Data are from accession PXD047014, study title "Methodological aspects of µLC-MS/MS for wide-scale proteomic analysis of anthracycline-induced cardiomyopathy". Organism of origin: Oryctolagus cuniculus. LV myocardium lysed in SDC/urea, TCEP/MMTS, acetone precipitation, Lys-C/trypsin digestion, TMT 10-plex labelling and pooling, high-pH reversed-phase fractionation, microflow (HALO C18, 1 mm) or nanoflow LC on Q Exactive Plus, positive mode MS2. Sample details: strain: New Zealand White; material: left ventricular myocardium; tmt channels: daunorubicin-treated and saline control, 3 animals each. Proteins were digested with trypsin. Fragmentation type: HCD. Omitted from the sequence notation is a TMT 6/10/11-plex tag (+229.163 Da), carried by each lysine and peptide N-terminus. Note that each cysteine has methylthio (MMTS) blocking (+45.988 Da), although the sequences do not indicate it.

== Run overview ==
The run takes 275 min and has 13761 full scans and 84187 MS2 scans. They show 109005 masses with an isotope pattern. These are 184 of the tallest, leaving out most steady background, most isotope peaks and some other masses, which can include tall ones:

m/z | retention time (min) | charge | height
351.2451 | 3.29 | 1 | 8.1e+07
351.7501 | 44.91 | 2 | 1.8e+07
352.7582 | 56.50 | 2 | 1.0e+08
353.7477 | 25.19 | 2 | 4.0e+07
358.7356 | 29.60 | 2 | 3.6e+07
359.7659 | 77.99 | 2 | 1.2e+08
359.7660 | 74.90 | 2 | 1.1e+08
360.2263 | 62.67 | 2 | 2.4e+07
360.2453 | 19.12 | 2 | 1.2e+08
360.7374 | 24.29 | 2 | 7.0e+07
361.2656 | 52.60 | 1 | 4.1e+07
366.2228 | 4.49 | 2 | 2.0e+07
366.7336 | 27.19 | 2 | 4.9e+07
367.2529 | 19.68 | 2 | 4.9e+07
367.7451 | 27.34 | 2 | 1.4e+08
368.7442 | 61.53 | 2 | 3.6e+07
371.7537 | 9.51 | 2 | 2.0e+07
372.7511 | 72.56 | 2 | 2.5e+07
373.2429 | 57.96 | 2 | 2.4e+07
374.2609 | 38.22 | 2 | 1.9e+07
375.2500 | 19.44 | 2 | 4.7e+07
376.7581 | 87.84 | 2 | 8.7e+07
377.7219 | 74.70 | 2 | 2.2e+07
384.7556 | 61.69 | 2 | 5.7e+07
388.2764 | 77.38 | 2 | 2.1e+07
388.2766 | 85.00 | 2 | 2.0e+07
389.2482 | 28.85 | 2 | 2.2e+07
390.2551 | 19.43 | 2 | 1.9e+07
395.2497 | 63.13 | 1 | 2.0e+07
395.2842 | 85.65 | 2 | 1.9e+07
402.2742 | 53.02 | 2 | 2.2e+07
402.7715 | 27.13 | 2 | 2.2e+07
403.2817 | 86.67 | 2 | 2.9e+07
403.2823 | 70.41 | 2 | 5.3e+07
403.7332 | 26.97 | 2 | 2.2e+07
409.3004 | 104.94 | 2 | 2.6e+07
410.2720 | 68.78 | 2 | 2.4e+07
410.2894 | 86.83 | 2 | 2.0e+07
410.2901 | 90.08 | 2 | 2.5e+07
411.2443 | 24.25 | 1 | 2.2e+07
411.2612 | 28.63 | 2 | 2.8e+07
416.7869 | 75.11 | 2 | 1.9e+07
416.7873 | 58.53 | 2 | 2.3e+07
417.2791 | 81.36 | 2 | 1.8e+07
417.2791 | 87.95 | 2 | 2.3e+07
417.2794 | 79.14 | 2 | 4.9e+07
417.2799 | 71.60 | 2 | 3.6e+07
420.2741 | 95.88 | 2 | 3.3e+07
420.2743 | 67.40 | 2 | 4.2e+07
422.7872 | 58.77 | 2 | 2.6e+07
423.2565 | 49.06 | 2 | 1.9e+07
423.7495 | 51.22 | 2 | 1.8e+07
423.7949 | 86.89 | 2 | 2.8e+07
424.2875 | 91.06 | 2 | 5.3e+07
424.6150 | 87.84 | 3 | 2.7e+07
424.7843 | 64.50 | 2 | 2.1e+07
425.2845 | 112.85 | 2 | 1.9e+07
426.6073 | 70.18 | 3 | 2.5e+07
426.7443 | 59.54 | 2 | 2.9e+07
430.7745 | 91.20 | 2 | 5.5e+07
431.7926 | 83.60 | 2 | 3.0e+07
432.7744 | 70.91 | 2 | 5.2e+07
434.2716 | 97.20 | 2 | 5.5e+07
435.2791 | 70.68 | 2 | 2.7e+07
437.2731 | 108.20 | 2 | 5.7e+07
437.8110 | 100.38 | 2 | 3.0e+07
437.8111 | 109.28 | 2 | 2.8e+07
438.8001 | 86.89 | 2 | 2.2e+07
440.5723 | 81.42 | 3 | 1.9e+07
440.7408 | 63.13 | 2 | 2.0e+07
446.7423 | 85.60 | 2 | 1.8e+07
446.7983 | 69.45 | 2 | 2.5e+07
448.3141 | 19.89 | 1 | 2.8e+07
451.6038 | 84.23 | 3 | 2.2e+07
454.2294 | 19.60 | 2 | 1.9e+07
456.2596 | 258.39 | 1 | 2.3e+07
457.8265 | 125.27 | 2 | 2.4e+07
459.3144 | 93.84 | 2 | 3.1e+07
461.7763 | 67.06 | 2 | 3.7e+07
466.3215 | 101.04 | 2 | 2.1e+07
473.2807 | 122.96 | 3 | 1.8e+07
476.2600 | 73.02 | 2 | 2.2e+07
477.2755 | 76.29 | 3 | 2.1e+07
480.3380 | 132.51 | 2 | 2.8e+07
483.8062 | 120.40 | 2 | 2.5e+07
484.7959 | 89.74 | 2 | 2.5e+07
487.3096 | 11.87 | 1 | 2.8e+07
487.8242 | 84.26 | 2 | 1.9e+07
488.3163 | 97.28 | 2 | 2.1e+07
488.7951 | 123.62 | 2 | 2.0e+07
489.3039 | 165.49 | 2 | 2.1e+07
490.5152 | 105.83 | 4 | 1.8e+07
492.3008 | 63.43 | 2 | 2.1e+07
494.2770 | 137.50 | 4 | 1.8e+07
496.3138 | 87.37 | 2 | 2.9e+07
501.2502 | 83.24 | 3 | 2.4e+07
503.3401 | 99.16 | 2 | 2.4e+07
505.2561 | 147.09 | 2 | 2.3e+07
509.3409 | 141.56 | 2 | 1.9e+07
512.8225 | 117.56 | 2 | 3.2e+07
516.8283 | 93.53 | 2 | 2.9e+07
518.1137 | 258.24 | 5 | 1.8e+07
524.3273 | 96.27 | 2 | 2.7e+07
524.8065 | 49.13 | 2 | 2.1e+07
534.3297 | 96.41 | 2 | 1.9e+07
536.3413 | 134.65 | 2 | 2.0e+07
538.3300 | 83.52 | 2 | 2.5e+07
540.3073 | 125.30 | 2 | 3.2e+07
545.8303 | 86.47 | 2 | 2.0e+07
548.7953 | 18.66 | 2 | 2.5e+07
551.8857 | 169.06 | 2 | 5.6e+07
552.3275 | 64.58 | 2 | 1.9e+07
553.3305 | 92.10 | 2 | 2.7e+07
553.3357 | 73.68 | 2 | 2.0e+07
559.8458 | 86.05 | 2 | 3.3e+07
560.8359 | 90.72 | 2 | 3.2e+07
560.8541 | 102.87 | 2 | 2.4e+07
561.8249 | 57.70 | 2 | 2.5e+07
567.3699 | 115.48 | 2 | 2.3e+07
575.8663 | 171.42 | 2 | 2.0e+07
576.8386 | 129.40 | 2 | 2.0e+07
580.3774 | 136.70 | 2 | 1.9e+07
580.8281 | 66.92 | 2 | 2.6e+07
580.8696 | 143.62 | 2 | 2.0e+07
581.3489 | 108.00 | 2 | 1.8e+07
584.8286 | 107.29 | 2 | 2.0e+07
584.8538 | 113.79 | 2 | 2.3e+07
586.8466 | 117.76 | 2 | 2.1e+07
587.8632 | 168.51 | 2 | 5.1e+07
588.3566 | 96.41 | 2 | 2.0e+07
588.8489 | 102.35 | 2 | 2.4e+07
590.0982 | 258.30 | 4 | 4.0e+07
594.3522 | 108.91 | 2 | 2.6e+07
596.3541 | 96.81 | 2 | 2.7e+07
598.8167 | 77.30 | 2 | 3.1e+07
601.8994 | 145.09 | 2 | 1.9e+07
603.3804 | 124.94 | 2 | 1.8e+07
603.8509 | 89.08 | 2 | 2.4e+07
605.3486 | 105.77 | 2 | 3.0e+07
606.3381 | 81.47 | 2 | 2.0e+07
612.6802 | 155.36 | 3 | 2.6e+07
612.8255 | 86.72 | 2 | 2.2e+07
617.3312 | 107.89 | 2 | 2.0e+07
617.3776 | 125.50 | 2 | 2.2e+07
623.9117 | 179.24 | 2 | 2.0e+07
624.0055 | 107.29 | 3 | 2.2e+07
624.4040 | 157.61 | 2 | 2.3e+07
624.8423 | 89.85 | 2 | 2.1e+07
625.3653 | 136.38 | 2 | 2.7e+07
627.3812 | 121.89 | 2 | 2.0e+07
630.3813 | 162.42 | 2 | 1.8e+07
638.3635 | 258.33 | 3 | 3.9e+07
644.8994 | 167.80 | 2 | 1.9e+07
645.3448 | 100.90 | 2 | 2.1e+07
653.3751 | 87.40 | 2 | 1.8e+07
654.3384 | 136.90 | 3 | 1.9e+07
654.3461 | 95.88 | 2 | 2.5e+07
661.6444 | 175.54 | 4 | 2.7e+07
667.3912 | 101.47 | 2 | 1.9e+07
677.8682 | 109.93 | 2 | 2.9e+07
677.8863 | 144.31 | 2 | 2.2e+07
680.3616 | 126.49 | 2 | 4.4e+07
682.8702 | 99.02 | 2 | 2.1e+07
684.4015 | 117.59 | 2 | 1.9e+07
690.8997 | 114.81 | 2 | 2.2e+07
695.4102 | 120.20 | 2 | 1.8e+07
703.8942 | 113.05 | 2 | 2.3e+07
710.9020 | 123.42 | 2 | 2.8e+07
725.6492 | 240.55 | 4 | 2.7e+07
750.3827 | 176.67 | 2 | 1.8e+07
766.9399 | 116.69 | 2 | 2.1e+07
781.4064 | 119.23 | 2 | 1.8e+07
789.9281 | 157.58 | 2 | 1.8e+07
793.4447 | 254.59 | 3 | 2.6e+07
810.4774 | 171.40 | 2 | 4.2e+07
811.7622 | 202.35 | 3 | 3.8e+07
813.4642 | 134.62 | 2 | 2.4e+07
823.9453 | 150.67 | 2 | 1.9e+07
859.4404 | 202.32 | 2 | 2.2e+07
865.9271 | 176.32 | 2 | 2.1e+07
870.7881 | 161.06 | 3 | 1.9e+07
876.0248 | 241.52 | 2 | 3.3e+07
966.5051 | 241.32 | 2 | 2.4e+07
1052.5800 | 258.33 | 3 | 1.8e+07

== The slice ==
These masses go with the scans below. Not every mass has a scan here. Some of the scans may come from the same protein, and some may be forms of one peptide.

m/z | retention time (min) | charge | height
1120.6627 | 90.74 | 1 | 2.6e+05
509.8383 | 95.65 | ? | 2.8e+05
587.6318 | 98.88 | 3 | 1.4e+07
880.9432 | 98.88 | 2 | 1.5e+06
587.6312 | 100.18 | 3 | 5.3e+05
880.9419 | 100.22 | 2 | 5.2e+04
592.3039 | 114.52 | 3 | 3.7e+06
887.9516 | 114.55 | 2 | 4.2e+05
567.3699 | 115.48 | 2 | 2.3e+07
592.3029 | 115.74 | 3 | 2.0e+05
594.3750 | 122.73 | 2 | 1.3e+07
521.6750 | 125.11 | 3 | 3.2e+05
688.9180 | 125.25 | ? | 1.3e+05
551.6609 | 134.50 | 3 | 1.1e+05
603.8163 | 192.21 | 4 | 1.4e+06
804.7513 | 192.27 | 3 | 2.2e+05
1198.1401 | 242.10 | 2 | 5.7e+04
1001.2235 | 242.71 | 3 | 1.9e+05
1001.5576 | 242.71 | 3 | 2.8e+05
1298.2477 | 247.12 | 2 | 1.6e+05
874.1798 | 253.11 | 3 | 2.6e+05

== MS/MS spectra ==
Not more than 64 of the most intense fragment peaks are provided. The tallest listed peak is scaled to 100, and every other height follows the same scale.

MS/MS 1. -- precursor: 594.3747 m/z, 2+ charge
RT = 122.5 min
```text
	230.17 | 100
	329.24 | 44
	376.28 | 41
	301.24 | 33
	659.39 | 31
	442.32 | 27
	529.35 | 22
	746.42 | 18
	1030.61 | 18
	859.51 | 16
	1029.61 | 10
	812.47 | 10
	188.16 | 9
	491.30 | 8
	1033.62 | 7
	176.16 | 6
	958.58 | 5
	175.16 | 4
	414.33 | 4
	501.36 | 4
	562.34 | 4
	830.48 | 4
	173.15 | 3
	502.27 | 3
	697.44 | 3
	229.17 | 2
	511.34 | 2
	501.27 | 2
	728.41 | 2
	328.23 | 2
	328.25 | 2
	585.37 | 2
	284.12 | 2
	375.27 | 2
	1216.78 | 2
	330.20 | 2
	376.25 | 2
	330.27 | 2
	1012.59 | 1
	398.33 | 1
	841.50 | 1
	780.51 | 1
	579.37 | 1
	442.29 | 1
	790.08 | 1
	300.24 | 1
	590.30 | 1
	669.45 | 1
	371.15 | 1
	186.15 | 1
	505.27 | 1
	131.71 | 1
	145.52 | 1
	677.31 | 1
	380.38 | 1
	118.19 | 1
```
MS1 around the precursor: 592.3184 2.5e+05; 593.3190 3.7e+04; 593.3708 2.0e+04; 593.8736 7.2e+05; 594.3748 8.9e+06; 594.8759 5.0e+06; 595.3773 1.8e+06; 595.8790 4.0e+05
Ranked matches:
1) VLSPADK	almost certain
Labelled peaks:
376.28 y1
491.30 y2
562.34 y3
659.39 y4
330.20 y4++
746.42 y5
859.51 y6
329.24 b1
442.32 b2
529.35 b3
697.44 b5
812.47 b6
728.41 y5-H2O
841.50 y6-H2O
511.34 b3-H2O
301.24 a1
414.33 a2
501.36 a3
669.45 a5
585.37 precursor-H2O++
284.12 int PAD
371.15 int SPAD
230.17 tag ion

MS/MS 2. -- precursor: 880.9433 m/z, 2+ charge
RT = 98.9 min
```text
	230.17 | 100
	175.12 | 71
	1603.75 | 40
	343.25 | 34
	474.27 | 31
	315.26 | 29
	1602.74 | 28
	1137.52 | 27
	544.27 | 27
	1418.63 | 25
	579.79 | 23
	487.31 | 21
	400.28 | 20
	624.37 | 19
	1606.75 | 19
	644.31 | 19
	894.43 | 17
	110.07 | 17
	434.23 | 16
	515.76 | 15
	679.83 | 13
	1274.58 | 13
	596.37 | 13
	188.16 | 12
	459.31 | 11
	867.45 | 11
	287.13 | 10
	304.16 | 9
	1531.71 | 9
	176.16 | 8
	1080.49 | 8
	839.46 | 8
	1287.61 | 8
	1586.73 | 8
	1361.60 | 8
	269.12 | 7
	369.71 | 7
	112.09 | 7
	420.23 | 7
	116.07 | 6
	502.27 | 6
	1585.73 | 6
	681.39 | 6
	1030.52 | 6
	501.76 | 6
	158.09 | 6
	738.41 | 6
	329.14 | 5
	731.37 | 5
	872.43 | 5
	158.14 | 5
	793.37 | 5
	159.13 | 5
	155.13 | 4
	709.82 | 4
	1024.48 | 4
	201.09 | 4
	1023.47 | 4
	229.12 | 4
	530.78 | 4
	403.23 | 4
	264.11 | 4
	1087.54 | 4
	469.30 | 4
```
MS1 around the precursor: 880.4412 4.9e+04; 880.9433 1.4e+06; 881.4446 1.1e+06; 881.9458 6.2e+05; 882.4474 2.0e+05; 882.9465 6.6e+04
Ranked matches:
1) IGSHGGEYGAEAVER	almost certain
Labelled peaks:
175.12 y1
304.16 y2
403.23 y3
474.27 y4
731.37 y7
894.43 y8
1023.47 y9
1080.49 y10
1137.52 y11
1274.58 y12
1361.60 y13
1418.63 y14
709.82 y14++
343.25 b1
400.28 b2
487.31 b3
624.37 b4
681.39 b5
738.41 b6
867.45 b7
434.23 b7++
1030.52 b8
515.76 b8++
1087.54 b9
544.27 b9++
579.79 b10++
1287.61 b11
644.31 b11++
679.83 b12++
158.09 y1-NH3
287.13 y2-NH3
469.30 b3-H2O
315.26 a1
459.31 a3
596.37 a4
839.46 a7
872.43 precursor-NH3++
201.09 int AE
229.12 int VE
329.14 int GAEA
110.07 imm. H
112.09 imm. R-NH3
230.17 tag ion
1024.48 y9 isotope

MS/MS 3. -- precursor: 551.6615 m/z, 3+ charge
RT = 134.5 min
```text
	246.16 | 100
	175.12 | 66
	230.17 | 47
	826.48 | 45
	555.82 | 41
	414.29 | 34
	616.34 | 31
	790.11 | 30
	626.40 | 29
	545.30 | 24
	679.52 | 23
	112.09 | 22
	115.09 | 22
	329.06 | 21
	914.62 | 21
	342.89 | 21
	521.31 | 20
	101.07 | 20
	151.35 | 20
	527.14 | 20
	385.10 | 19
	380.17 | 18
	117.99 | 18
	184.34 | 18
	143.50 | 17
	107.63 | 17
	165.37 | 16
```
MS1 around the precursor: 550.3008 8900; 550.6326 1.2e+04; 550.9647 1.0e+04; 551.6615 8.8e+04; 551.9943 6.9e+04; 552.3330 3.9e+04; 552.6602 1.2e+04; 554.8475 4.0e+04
Ranked matches:
1) LAEQRPLAGIEAR	almost certain
Labelled peaks:
175.12 y1
246.16 y2
545.30 y5
616.34 y6
826.48 y8
555.82 y10++
414.29 b2
101.07 imm. Q
112.09 imm. R-NH3
230.17 tag ion

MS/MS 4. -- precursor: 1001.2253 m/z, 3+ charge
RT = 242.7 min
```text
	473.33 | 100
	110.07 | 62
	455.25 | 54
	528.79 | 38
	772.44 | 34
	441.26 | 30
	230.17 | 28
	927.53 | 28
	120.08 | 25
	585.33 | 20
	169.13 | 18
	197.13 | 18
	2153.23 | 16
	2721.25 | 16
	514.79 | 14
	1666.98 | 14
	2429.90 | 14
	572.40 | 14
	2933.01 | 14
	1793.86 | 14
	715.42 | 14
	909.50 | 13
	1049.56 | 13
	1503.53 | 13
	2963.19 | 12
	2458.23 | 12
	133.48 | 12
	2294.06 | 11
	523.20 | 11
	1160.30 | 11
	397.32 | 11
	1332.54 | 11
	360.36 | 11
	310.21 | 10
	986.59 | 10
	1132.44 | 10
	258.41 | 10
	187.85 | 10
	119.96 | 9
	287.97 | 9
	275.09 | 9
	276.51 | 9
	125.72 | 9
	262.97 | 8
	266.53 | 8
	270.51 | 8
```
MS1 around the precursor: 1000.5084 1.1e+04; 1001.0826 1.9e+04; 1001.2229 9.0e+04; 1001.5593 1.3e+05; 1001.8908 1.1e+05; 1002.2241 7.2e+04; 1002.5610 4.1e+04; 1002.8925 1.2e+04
Ranked matches:
1) VALSDGHFIPVLGFGTYAPEEVPK	highly likely
Labelled peaks:
473.33 y2
572.40 y3
927.53 y6
715.42 b5
772.44 b6
909.50 b7
455.25 b7++
528.79 b8++
585.33 b9++
169.13 int PV-CO
197.13 int PV
310.21 int IPV
110.07 imm. H
120.08 imm. F
230.17 tag ion

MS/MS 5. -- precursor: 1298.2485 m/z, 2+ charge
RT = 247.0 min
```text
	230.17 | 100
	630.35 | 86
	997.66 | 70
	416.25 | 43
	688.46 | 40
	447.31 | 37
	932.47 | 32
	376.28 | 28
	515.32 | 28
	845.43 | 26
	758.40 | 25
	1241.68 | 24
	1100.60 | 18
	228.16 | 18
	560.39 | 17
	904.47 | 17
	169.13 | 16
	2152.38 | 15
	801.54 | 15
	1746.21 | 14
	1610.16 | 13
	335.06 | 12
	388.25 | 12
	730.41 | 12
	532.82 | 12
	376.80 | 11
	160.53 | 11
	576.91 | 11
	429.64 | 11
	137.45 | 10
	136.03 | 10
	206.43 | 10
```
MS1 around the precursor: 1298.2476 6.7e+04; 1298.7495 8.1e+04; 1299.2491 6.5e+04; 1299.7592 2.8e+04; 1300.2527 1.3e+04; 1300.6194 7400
Ranked matches:
1) WVDQSSPVLLEDPVIGALAK	almost certain
Labelled peaks:
376.28 y1
447.31 y2
560.39 y3
688.46 y5
801.54 y6
997.66 y8
416.25 b1
515.32 b2
630.35 b3
758.40 b4
845.43 b5
932.47 b6
1241.68 b9
388.25 a1
730.41 a4
904.47 a6
230.17 tag ion

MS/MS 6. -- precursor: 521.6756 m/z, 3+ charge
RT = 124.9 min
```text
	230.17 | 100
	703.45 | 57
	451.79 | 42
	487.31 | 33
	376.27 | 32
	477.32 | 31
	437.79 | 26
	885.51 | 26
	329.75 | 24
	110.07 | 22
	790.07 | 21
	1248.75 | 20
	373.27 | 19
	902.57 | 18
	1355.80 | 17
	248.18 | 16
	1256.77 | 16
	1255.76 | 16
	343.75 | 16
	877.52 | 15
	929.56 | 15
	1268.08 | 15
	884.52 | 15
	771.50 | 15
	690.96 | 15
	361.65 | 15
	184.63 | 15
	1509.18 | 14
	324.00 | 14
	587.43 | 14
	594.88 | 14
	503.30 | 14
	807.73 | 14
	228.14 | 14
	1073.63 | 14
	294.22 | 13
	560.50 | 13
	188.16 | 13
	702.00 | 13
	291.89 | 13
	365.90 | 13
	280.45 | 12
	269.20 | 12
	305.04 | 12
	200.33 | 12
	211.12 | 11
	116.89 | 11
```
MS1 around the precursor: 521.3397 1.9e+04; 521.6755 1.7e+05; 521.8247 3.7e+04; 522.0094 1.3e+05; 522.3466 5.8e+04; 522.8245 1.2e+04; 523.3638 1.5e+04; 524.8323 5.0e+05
Ranked matches:
1) KVSEALTK	almost certain
Labelled peaks:
376.27 y1
477.32 y2
877.52 y6
587.43 b1
294.22 b1++
343.75 b2++
902.57 b4
451.79 b4++
487.31 b5++
230.17 tag ion

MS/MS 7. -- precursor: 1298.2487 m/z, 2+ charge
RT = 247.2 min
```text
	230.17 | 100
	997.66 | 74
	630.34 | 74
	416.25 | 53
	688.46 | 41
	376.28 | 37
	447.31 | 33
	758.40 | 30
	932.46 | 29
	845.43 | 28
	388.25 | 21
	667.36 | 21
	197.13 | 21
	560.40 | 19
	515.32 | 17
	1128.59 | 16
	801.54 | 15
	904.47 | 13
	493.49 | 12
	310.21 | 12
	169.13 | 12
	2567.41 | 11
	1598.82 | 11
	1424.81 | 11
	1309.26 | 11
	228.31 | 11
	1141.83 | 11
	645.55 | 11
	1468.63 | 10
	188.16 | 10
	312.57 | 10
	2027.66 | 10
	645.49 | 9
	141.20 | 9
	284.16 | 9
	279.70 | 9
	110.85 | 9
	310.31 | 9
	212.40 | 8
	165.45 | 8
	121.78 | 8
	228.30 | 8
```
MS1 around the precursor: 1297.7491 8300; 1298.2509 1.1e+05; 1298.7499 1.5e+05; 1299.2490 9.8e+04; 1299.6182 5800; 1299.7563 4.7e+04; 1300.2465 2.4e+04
Same precursor as scan 5 and at about the same time. The peaks in common include that scan's b5, b6, y1, y2, y3, y5, y6 and y8.
Ranked matches:
1) WVDQSSPVLLEDPVIGALAK	almost certain
Labelled peaks:
376.28 y1
447.31 y2
560.40 y3
688.46 y5
801.54 y6
997.66 y8
416.25 b1
515.32 b2
630.34 b3
758.40 b4
845.43 b5
932.46 b6
1128.59 b8
1598.82 b12
388.25 a1
904.47 a6
169.13 int PV-CO
197.13 int PV
284.16 int SPV
310.21 int PVL
667.36 int PVLLED
230.17 tag ion

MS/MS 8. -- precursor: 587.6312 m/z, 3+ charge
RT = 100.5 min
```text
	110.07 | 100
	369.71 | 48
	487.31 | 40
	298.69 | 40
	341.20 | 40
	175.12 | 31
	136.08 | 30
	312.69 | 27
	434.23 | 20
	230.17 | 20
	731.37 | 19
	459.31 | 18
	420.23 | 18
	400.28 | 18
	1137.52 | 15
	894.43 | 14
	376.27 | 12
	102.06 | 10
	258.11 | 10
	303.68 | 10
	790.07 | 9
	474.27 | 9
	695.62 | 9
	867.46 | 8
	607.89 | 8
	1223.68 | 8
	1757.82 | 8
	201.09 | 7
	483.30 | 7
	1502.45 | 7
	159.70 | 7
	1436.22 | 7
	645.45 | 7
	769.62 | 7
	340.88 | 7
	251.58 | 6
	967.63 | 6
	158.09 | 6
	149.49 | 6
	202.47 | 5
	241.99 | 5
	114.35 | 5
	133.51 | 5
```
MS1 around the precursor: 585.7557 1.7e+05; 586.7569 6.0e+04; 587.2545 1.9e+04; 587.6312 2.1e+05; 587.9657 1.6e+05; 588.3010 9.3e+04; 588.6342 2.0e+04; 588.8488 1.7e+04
Same neutral mass as scan 2, at another charge, but 2 min later. Shared peaks include that scan's b3, b7, b7++, y1, y4, y7, y8 and y11.
Ranked matches:
1) IGSHGGEYGAEAVER	almost certain
Labelled peaks:
175.12 y1
474.27 y4
731.37 y7
894.43 y8
1137.52 y11
400.28 b2
487.31 b3
312.69 b4++
341.20 b5++
369.71 b6++
867.46 b7
434.23 b7++
158.09 y1-NH3
303.68 b4-H2O++
459.31 a3
201.09 int AE
258.11 int GAE
102.06 imm. E
110.07 imm. H
136.08 imm. Y
230.17 tag ion

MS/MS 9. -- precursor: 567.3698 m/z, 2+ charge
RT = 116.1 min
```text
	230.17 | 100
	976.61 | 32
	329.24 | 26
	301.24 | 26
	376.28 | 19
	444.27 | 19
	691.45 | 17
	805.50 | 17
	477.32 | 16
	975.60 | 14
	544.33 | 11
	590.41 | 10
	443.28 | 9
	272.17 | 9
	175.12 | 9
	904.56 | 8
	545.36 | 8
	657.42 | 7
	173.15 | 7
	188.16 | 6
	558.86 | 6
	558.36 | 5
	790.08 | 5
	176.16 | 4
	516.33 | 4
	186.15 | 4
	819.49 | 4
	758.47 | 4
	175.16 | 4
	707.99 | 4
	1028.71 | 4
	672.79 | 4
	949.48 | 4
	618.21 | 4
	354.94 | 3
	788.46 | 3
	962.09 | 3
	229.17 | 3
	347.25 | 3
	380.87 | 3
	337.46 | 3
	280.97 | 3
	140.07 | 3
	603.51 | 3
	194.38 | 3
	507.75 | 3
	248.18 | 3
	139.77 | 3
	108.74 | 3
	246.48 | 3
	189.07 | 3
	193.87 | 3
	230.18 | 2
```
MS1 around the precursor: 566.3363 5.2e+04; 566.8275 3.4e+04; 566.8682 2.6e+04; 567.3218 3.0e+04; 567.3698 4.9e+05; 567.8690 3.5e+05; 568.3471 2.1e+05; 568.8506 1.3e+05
Ranked matches: no peptide assigned

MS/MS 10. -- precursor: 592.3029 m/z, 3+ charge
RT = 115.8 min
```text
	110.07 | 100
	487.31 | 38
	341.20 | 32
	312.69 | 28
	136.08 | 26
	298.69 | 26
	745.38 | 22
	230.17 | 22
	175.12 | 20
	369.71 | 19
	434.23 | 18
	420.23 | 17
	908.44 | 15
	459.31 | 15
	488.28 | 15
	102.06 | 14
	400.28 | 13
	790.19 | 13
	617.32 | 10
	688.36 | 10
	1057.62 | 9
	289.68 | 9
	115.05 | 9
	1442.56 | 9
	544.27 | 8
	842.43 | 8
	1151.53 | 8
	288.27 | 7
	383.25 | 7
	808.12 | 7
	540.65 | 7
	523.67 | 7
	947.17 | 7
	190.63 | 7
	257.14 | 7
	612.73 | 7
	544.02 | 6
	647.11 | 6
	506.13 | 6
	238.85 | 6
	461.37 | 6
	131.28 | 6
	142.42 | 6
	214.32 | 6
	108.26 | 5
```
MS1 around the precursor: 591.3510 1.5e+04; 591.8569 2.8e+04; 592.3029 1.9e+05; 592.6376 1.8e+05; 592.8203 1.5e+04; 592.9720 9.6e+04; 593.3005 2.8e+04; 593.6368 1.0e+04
Ranked matches:
1) IGSHGGEYGAEALER	almost certain
Labelled peaks:
175.12 y1
488.28 y4
617.32 y5
688.36 y6
745.38 y7
908.44 y8
1151.53 y11
400.28 b2
487.31 b3
312.69 b4++
341.20 b5++
369.71 b6++
434.23 b7++
544.27 b9++
459.31 a3
115.05 int GG
102.06 imm. E
110.07 imm. H
136.08 imm. Y
230.17 tag ion

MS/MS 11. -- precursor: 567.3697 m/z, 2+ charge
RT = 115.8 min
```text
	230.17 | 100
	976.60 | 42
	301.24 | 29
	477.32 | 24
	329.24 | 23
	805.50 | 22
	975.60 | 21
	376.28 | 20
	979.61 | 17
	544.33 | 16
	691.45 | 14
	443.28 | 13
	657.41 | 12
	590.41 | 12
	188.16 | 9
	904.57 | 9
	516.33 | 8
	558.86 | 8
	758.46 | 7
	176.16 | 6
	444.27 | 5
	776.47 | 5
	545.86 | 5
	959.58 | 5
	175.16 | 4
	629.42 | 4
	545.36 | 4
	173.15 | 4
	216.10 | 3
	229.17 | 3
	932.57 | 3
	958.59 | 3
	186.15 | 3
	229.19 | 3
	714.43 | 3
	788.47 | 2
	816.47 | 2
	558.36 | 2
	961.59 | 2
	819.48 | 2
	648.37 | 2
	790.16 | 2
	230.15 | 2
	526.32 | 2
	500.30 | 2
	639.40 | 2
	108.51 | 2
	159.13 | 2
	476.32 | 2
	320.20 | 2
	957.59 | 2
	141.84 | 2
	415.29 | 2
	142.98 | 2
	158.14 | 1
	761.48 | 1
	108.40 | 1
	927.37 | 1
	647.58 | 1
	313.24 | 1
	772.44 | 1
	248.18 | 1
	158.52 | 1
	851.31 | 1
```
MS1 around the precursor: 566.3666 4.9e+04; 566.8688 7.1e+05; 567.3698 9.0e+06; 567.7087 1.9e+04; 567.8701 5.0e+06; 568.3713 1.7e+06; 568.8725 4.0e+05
Ranked matches: no confident match

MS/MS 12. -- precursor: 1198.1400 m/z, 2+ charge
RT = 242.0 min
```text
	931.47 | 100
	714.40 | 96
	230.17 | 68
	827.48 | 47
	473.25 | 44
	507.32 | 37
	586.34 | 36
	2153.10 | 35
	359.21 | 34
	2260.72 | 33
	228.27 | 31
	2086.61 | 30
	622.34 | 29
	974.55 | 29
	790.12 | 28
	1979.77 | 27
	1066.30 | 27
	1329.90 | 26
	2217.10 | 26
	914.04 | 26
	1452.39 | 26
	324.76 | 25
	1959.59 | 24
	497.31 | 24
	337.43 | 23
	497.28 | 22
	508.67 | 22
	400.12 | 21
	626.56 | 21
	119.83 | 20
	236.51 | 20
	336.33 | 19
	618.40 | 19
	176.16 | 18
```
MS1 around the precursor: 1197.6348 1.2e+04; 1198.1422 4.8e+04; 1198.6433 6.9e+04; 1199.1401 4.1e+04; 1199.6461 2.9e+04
Ranked matches:
1) ENIQIFEFTLPPDDMK	almost certain
Labelled peaks:
507.32 y2
622.34 y3
931.47 y6
359.21 b1
473.25 b2
586.34 b3
714.40 b4
827.48 b5
974.55 b6
230.17 tag ion

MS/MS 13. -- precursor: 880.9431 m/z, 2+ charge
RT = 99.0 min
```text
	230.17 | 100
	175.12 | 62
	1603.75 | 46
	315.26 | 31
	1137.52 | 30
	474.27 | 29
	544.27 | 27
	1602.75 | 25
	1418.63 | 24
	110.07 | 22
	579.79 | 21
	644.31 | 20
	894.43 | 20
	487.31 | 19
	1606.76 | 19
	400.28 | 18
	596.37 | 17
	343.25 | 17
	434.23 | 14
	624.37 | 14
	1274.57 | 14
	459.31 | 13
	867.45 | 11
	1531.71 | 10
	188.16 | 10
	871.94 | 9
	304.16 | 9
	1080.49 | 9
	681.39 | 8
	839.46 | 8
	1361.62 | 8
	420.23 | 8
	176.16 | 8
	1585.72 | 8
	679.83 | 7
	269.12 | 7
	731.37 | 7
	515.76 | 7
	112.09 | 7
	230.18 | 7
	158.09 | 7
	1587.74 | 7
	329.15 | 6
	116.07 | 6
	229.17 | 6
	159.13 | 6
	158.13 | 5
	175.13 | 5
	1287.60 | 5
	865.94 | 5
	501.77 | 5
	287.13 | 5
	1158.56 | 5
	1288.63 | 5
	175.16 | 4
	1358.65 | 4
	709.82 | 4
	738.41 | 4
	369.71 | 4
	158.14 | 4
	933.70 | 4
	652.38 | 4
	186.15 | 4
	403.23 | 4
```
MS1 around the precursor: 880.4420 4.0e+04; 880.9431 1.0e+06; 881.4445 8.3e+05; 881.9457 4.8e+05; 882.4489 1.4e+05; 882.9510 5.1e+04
The same neutral mass as scan 8, in a different charge state. The peaks in common include that scan's b3, b7, b7++, y1, y4, y7, y8 and y11.
Ranked matches:
1) IGSHGGEYGAEAVER	almost certain
Labelled peaks:
175.12 y1
304.16 y2
403.23 y3
474.27 y4
731.37 y7
894.43 y8
1080.49 y10
1137.52 y11
1274.57 y12
1361.62 y13
1418.63 y14
709.82 y14++
343.25 b1
400.28 b2
487.31 b3
624.37 b4
681.39 b5
738.41 b6
867.45 b7
434.23 b7++
515.76 b8++
544.27 b9++
1158.56 b10
579.79 b10++
1287.60 b11
644.31 b11++
1358.65 b12
679.83 b12++
158.09 y1-NH3
287.13 y2-NH3
315.26 a1
459.31 a3
596.37 a4
839.46 a7
871.94 precursor-H2O++
329.15 int GAEA
110.07 imm. H
112.09 imm. R-NH3
230.17 tag ion

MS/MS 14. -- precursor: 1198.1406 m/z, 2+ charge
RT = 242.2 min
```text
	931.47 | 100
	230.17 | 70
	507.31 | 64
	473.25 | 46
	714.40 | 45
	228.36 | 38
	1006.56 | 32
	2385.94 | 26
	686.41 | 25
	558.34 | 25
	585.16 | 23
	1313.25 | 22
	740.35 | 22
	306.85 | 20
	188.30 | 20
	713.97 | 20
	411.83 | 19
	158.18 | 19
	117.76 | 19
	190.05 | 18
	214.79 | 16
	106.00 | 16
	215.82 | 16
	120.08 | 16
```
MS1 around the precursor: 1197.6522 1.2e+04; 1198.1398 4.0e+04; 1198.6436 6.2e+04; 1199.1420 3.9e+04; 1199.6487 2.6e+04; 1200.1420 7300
Same precursor as scan 12 and at about the same time. Shared peaks include that scan's b2, b4, y2 and y6.
Ranked matches:
1) ENIQIFEFTLPPDDMK	highly likely
Labelled peaks:
507.31 y2
931.47 y6
473.25 b2
714.40 b4
558.34 a3
686.41 a4
120.08 imm. F
230.17 tag ion

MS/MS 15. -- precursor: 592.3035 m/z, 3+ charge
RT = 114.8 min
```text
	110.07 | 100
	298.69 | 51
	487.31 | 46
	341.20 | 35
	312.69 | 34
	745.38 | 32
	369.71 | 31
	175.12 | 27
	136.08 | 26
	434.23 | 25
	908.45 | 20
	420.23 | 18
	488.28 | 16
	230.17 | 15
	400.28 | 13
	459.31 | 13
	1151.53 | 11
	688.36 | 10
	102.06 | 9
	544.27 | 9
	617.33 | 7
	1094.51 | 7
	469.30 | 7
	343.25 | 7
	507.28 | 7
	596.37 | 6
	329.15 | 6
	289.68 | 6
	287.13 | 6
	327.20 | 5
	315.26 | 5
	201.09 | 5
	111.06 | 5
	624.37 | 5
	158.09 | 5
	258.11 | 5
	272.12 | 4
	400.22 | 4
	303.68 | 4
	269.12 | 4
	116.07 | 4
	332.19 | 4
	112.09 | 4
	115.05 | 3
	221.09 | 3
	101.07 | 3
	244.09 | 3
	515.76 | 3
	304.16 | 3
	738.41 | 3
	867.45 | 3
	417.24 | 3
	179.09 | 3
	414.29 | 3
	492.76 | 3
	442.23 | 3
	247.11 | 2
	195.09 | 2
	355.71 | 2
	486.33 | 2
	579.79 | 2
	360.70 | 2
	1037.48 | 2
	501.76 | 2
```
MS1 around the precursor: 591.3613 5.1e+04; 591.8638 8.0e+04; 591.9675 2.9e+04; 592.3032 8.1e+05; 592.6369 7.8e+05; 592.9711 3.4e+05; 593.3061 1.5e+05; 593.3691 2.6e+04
Same precursor as scan 10. Recurring here: that scan's b9++, y1, y4, y5, y6, y7, y8 and y11.
Ranked matches:
1) IGSHGGEYGAEALER	almost certain
Labelled peaks:
175.12 y1
304.16 y2
417.24 y3
488.28 y4
617.33 y5
688.36 y6
745.38 y7
908.45 y8
1037.48 y9
1094.51 y10
1151.53 y11
343.25 b1
400.28 b2
487.31 b3
624.37 b4
312.69 b4++
341.20 b5++
738.41 b6
369.71 b6++
867.45 b7
434.23 b7++
515.76 b8++
544.27 b9++
579.79 b10++
158.09 y1-NH3
287.13 y2-NH3
400.22 y3-NH3
469.30 b3-H2O
303.68 b4-H2O++
332.19 b5-H2O++
360.70 b6-H2O++
315.26 a1
459.31 a3
596.37 a4
115.05 int GG
195.09 int HG
201.09 int AE
221.09 int YG
244.09 int GGE
258.11 int GAE
272.12 int AEA
329.15 int GAEA
102.06 imm. E
110.07 imm. H
112.09 imm. R-NH3
136.08 imm. Y
230.17 tag ion

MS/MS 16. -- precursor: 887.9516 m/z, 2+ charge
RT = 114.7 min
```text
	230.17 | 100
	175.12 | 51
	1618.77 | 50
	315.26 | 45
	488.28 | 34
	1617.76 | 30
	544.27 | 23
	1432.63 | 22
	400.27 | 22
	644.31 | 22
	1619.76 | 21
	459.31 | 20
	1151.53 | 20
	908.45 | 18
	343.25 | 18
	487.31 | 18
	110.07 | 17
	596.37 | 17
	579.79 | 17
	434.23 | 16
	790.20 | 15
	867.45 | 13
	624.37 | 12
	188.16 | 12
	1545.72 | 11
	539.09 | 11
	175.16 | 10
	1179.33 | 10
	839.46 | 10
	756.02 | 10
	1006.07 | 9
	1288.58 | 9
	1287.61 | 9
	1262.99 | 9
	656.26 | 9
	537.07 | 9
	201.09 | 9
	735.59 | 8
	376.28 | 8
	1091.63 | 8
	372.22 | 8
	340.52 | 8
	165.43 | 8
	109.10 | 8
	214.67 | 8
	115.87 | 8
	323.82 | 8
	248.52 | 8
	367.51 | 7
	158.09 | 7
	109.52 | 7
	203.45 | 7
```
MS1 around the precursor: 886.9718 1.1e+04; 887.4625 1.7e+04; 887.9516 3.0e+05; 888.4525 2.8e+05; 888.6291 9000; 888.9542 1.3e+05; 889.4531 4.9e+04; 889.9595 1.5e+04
The same neutral mass as scan 15, in a different charge state and at about the same time. Recurring here: that scan's b7, b7++, b9++, b10++, y1, y4, y8 and y11.
Ranked matches:
1) IGSHGGEYGAEALER	almost certain
Labelled peaks:
175.12 y1
488.28 y4
908.45 y8
1151.53 y11
1288.58 y12
1432.63 y14
343.25 b1
400.27 b2
487.31 b3
624.37 b4
867.45 b7
434.23 b7++
544.27 b9++
579.79 b10++
1287.61 b11
644.31 b11++
158.09 y1-NH3
315.26 a1
459.31 a3
596.37 a4
839.46 a7
201.09 int AE
110.07 imm. H
230.17 tag ion

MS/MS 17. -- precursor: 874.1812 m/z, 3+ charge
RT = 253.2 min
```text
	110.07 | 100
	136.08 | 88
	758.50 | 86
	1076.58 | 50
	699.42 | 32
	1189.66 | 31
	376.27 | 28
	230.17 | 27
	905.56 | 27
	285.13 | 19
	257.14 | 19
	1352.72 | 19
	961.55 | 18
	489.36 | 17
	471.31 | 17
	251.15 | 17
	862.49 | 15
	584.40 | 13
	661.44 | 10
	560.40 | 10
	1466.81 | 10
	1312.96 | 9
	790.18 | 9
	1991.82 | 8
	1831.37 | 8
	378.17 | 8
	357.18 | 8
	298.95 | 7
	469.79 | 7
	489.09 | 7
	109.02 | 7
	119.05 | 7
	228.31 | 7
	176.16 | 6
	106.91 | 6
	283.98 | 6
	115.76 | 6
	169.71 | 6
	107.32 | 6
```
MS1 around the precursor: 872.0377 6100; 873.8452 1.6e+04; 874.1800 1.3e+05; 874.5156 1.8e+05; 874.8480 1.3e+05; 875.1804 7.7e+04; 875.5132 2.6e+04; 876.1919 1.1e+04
Ranked matches:
1) LQLDYVDLYIIHFPTALK	almost certain
Labelled peaks:
376.27 y1
489.36 y2
560.40 y3
661.44 y4
758.50 y5
905.56 y6
471.31 b2
584.40 b3
699.42 b4
862.49 b5
961.55 b6
1076.58 b7
1189.66 b8
1352.72 b9
251.15 int IH
257.14 int HF-CO
285.13 int HF
357.18 int QLD
378.17 int DYV
110.07 imm. H
136.08 imm. Y
230.17 tag ion

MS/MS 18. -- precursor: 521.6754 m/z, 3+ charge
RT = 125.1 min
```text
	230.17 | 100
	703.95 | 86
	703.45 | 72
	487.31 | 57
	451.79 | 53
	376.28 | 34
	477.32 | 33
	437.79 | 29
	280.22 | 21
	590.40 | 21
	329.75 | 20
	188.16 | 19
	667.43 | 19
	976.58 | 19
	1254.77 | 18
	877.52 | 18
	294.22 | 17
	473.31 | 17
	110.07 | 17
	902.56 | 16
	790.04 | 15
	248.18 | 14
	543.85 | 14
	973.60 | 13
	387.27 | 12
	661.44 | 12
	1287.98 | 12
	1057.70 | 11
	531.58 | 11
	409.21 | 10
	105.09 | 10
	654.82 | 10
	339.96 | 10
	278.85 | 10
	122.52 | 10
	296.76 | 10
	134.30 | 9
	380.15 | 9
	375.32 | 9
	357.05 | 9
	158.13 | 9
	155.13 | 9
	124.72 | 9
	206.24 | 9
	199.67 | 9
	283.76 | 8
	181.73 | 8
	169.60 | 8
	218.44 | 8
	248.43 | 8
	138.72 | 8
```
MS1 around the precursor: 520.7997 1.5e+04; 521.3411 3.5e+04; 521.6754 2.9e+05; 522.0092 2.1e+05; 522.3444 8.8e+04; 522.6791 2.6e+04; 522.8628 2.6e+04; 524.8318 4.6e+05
The same precursor as scan 6 and at about the same time. The peaks in common include scan 6's b1++, b4, b4++, b5++, y1, y2 and y6.
Ranked matches:
1) KVSEALTK	almost certain
Labelled peaks:
376.28 y1
477.32 y2
590.40 y3
661.44 y4
877.52 y6
976.58 y7
294.22 b1++
387.27 b3++
902.56 b4
451.79 b4++
973.60 b5
487.31 b5++
543.85 b6++
230.17 tag ion

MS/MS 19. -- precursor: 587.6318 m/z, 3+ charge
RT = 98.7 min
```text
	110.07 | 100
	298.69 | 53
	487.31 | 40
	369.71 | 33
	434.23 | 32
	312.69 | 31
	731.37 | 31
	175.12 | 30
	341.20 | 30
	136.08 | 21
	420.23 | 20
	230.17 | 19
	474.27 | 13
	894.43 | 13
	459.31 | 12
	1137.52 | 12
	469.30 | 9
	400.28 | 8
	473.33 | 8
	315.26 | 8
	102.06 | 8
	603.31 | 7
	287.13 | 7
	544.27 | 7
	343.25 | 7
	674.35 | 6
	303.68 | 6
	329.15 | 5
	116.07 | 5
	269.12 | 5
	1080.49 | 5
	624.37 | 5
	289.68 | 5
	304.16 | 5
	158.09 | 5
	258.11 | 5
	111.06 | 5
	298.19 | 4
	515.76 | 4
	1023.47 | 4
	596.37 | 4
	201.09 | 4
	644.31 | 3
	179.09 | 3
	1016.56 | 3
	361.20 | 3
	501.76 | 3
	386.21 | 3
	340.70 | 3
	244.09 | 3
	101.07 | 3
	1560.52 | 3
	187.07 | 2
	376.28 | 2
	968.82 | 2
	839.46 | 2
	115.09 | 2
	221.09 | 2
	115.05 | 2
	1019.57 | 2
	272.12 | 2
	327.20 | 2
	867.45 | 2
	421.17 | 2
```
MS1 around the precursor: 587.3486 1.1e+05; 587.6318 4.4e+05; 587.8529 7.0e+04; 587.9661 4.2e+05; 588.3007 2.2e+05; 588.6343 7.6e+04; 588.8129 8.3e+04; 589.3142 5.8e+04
The same neutral mass as scan 2, at another charge and at about the same time. The peaks in common include scan 2's y1, y2, y4, y7, y8, y9, y10 and y11.
Ranked matches:
1) IGSHGGEYGAEAVER	almost certain
Labelled peaks:
175.12 y1
304.16 y2
474.27 y4
603.31 y5
674.35 y6
731.37 y7
894.43 y8
1023.47 y9
1080.49 y10
1137.52 y11
343.25 b1
400.28 b2
487.31 b3
624.37 b4
312.69 b4++
341.20 b5++
369.71 b6++
867.45 b7
434.23 b7++
515.76 b8++
544.27 b9++
644.31 b11++
158.09 y1-NH3
287.13 y2-NH3
386.21 y3-NH3
469.30 b3-H2O
303.68 b4-H2O++
315.26 a1
459.31 a3
596.37 a4
839.46 a7
115.05 int GG
187.07 int GE
201.09 int AE
221.09 int YG
244.09 int GGE
258.11 int GAE
272.12 int AEA
329.15 int GAEA
421.17 int EYGA
102.06 imm. E
110.07 imm. H
136.08 imm. Y
230.17 tag ion

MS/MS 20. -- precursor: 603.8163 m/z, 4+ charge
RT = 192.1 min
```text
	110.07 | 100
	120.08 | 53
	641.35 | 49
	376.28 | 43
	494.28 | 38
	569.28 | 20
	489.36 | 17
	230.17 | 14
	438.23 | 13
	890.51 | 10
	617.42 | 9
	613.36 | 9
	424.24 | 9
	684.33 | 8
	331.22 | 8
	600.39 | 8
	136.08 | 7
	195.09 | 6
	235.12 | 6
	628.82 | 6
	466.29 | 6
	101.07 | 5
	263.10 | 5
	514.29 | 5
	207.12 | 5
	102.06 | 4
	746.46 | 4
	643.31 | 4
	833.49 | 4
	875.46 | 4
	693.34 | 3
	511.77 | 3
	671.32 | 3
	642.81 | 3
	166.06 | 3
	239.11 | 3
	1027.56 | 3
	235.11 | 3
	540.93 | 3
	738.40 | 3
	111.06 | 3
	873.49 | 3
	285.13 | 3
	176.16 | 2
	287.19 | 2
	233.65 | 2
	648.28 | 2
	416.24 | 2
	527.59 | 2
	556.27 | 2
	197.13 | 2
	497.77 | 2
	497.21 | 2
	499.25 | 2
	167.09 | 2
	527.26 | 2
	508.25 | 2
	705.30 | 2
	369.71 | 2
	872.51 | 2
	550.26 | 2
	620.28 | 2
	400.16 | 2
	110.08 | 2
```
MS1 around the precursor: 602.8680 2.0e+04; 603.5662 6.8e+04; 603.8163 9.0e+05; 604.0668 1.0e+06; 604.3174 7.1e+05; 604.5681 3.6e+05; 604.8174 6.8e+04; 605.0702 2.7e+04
Ranked matches:
1) TYFPHFDFTHGSEQIK	almost certain
Labelled peaks:
376.28 y1
489.36 y2
617.42 y3
746.46 y4
833.49 y5
890.51 y6
1027.56 y7
514.29 y7++
331.22 b1
494.28 b2
641.35 b3
738.40 b4
875.46 b5
438.23 b5++
511.77 b6++
569.28 b7++
642.81 b8++
693.34 b9++
508.25 b10+++
527.26 b11+++
556.27 b12+++
600.39 y3-NH3
872.51 y6-H2O
873.49 y6-NH3
684.33 b9-H2O++
466.29 a2
613.36 a3
167.09 int HG-CO
195.09 int HG
207.12 int PH-CO
235.11 int FD-CO
235.12 int PH
239.11 int TH
263.10 int FD
285.13 int HF
400.16 int HFD
497.21 int PHFD
101.07 imm. Q
102.06 imm. E
110.07 imm. H
120.08 imm. F
136.08 imm. Y
230.17 tag ion
527.59 b11+++ isotope
643.31 b8++ isotope

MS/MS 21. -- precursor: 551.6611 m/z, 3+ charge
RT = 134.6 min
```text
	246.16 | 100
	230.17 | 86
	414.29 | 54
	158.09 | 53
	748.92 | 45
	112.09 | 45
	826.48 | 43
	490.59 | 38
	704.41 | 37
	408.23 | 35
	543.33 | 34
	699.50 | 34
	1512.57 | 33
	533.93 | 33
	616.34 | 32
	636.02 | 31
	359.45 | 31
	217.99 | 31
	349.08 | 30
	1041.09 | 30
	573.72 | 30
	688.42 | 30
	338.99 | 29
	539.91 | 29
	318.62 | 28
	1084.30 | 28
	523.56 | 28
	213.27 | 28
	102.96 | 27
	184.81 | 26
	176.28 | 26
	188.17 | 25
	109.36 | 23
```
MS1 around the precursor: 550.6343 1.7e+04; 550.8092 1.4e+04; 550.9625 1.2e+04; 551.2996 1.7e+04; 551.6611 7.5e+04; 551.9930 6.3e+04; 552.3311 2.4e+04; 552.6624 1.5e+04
Same precursor as scan 3 and at about the same time. Shared peaks include scan 3's b2, y2, y6 and y8.
Ranked matches:
1) LAEQRPLAGIEAR	highly likely
Labelled peaks:
246.16 y2
616.34 y6
826.48 y8
414.29 b2
543.33 b3
704.41 b11++
158.09 y1-NH3
112.09 imm. R-NH3
230.17 tag ion

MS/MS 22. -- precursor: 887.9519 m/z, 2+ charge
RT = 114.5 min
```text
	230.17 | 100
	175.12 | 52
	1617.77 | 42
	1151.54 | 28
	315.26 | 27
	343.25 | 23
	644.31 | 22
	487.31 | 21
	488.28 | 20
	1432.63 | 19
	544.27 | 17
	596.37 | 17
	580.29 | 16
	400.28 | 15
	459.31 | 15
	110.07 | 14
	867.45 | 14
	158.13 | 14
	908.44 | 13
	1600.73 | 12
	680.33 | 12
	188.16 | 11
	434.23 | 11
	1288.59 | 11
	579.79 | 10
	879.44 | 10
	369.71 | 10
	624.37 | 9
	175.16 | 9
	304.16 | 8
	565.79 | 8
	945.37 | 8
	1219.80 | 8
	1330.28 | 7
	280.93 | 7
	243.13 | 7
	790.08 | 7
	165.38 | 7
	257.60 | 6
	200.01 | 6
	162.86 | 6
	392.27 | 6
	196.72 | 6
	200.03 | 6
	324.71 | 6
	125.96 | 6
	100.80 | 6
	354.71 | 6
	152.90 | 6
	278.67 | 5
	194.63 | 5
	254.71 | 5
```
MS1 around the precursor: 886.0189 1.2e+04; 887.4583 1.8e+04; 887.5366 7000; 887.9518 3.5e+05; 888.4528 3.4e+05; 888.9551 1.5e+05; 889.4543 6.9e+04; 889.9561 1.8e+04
The same neutral mass as scan 15, at another charge and at about the same time. Shared peaks include scan 15's b7++, b9++, b10++, y1, y2, y4, y8 and y11.
Ranked matches:
1) IGSHGGEYGAEALER	almost certain
Labelled peaks:
175.12 y1
304.16 y2
488.28 y4
908.44 y8
1151.54 y11
1288.59 y12
1432.63 y14
343.25 b1
400.28 b2
487.31 b3
624.37 b4
867.45 b7
434.23 b7++
544.27 b9++
579.79 b10++
644.31 b11++
315.26 a1
459.31 a3
596.37 a4
879.44 precursor-NH3++
243.13 int LE
110.07 imm. H
230.17 tag ion

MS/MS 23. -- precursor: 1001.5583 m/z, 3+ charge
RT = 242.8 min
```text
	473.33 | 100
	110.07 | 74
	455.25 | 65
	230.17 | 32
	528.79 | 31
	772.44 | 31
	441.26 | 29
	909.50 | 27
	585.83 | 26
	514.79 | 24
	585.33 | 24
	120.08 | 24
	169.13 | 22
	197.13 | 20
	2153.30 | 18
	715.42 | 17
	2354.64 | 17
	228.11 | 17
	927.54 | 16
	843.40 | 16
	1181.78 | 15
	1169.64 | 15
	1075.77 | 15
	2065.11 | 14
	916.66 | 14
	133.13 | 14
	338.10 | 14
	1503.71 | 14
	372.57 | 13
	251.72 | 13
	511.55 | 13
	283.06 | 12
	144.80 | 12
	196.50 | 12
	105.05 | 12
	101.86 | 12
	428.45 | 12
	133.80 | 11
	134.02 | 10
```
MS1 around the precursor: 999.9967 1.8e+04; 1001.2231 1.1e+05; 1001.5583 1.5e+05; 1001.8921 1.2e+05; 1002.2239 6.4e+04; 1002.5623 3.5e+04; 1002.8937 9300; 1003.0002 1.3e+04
Ranked matches:
1) VALSDGHFIPVLGFGTYAPEEVPK isolated at M+1	highly likely
Labelled peaks:
473.33 y2
927.54 y6
715.42 b5
772.44 b6
909.50 b7
455.25 b7++
528.79 b8++
1169.64 b9
585.33 b9++
169.13 int PV-CO
197.13 int PV
110.07 imm. H
120.08 imm. F
230.17 tag ion
585.83 b9++ isotope

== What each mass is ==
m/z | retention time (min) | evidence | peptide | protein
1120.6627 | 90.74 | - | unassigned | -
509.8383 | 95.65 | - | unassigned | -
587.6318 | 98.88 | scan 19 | IGSHGGEYGAEAVER | Hemoglobin subunit alpha-1/2 (P01948) (or a close relative)
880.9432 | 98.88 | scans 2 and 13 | IGSHGGEYGAEAVER | Hemoglobin subunit alpha-1/2 (P01948) (or a close relative)
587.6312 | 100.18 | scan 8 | IGSHGGEYGAEAVER | Hemoglobin subunit alpha-1/2 (P01948) (or a close relative)
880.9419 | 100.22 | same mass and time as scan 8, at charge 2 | IGSHGGEYGAEAVER | Hemoglobin subunit alpha-1/2 (P01948) (or a close relative)
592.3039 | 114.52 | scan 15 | IGSHGGEYGAEALER | a variant or close relative of Hemoglobin subunit alpha-1/2 (P01948)
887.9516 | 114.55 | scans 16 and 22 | IGSHGGEYGAEALER | a variant or close relative of Hemoglobin subunit alpha-1/2 (P01948)
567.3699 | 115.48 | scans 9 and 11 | unassigned | -
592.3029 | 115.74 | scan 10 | IGSHGGEYGAEALER | a variant or close relative of Hemoglobin subunit alpha-1/2 (P01948)
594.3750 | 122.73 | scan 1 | VLSPADK | Hemoglobin subunit alpha-1/2 (P01948) (or a close relative)
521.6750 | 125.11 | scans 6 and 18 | KVSEALTK | Hemoglobin subunit alpha-1/2 (P01948) (or a close relative)
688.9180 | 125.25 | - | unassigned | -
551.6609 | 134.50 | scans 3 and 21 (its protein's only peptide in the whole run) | LAEQRPLAGIEAR | HHATL (rests on one peptide)
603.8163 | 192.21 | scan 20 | TYFPHFDFTHGSEQIK | Hemoglobin subunit alpha-1/2 (P01948) (or a close relative)
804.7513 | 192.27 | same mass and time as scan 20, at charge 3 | TYFPHFDFTHGSEQIK | Hemoglobin subunit alpha-1/2 (P01948) (or a close relative)
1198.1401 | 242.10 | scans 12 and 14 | ENIQIFEFTLPPDDMK | AKR1C32
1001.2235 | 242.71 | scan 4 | VALSDGHFIPVLGFGTYAPEEVPK | AKR1C32
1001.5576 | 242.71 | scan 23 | VALSDGHFIPVLGFGTYAPEEVPK isolated at M+1 | AKR1C32
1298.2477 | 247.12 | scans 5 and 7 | WVDQSSPVLLEDPVIGALAK | AKR1C32
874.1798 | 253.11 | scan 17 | LQLDYVDLYIIHFPTALK | AKR1C32

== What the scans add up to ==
- Scans 1, 2, 6, 8, 10, 13, 15, 16, 18, 19, 20 and 22: 5 peptides of Hemoglobin subunit alpha-1/2 (P01948) or of its close relatives.
- Scans 4, 5, 7, 12, 14, 17 and 23: 4 peptides of 3alpha/17beta/20alpha-hydroxysteroid dehydrogenase (AKR1C32, T2HVY9). These scans cover residues 8-31, 106-123, 227-246 and 279-294 of its 323 residues.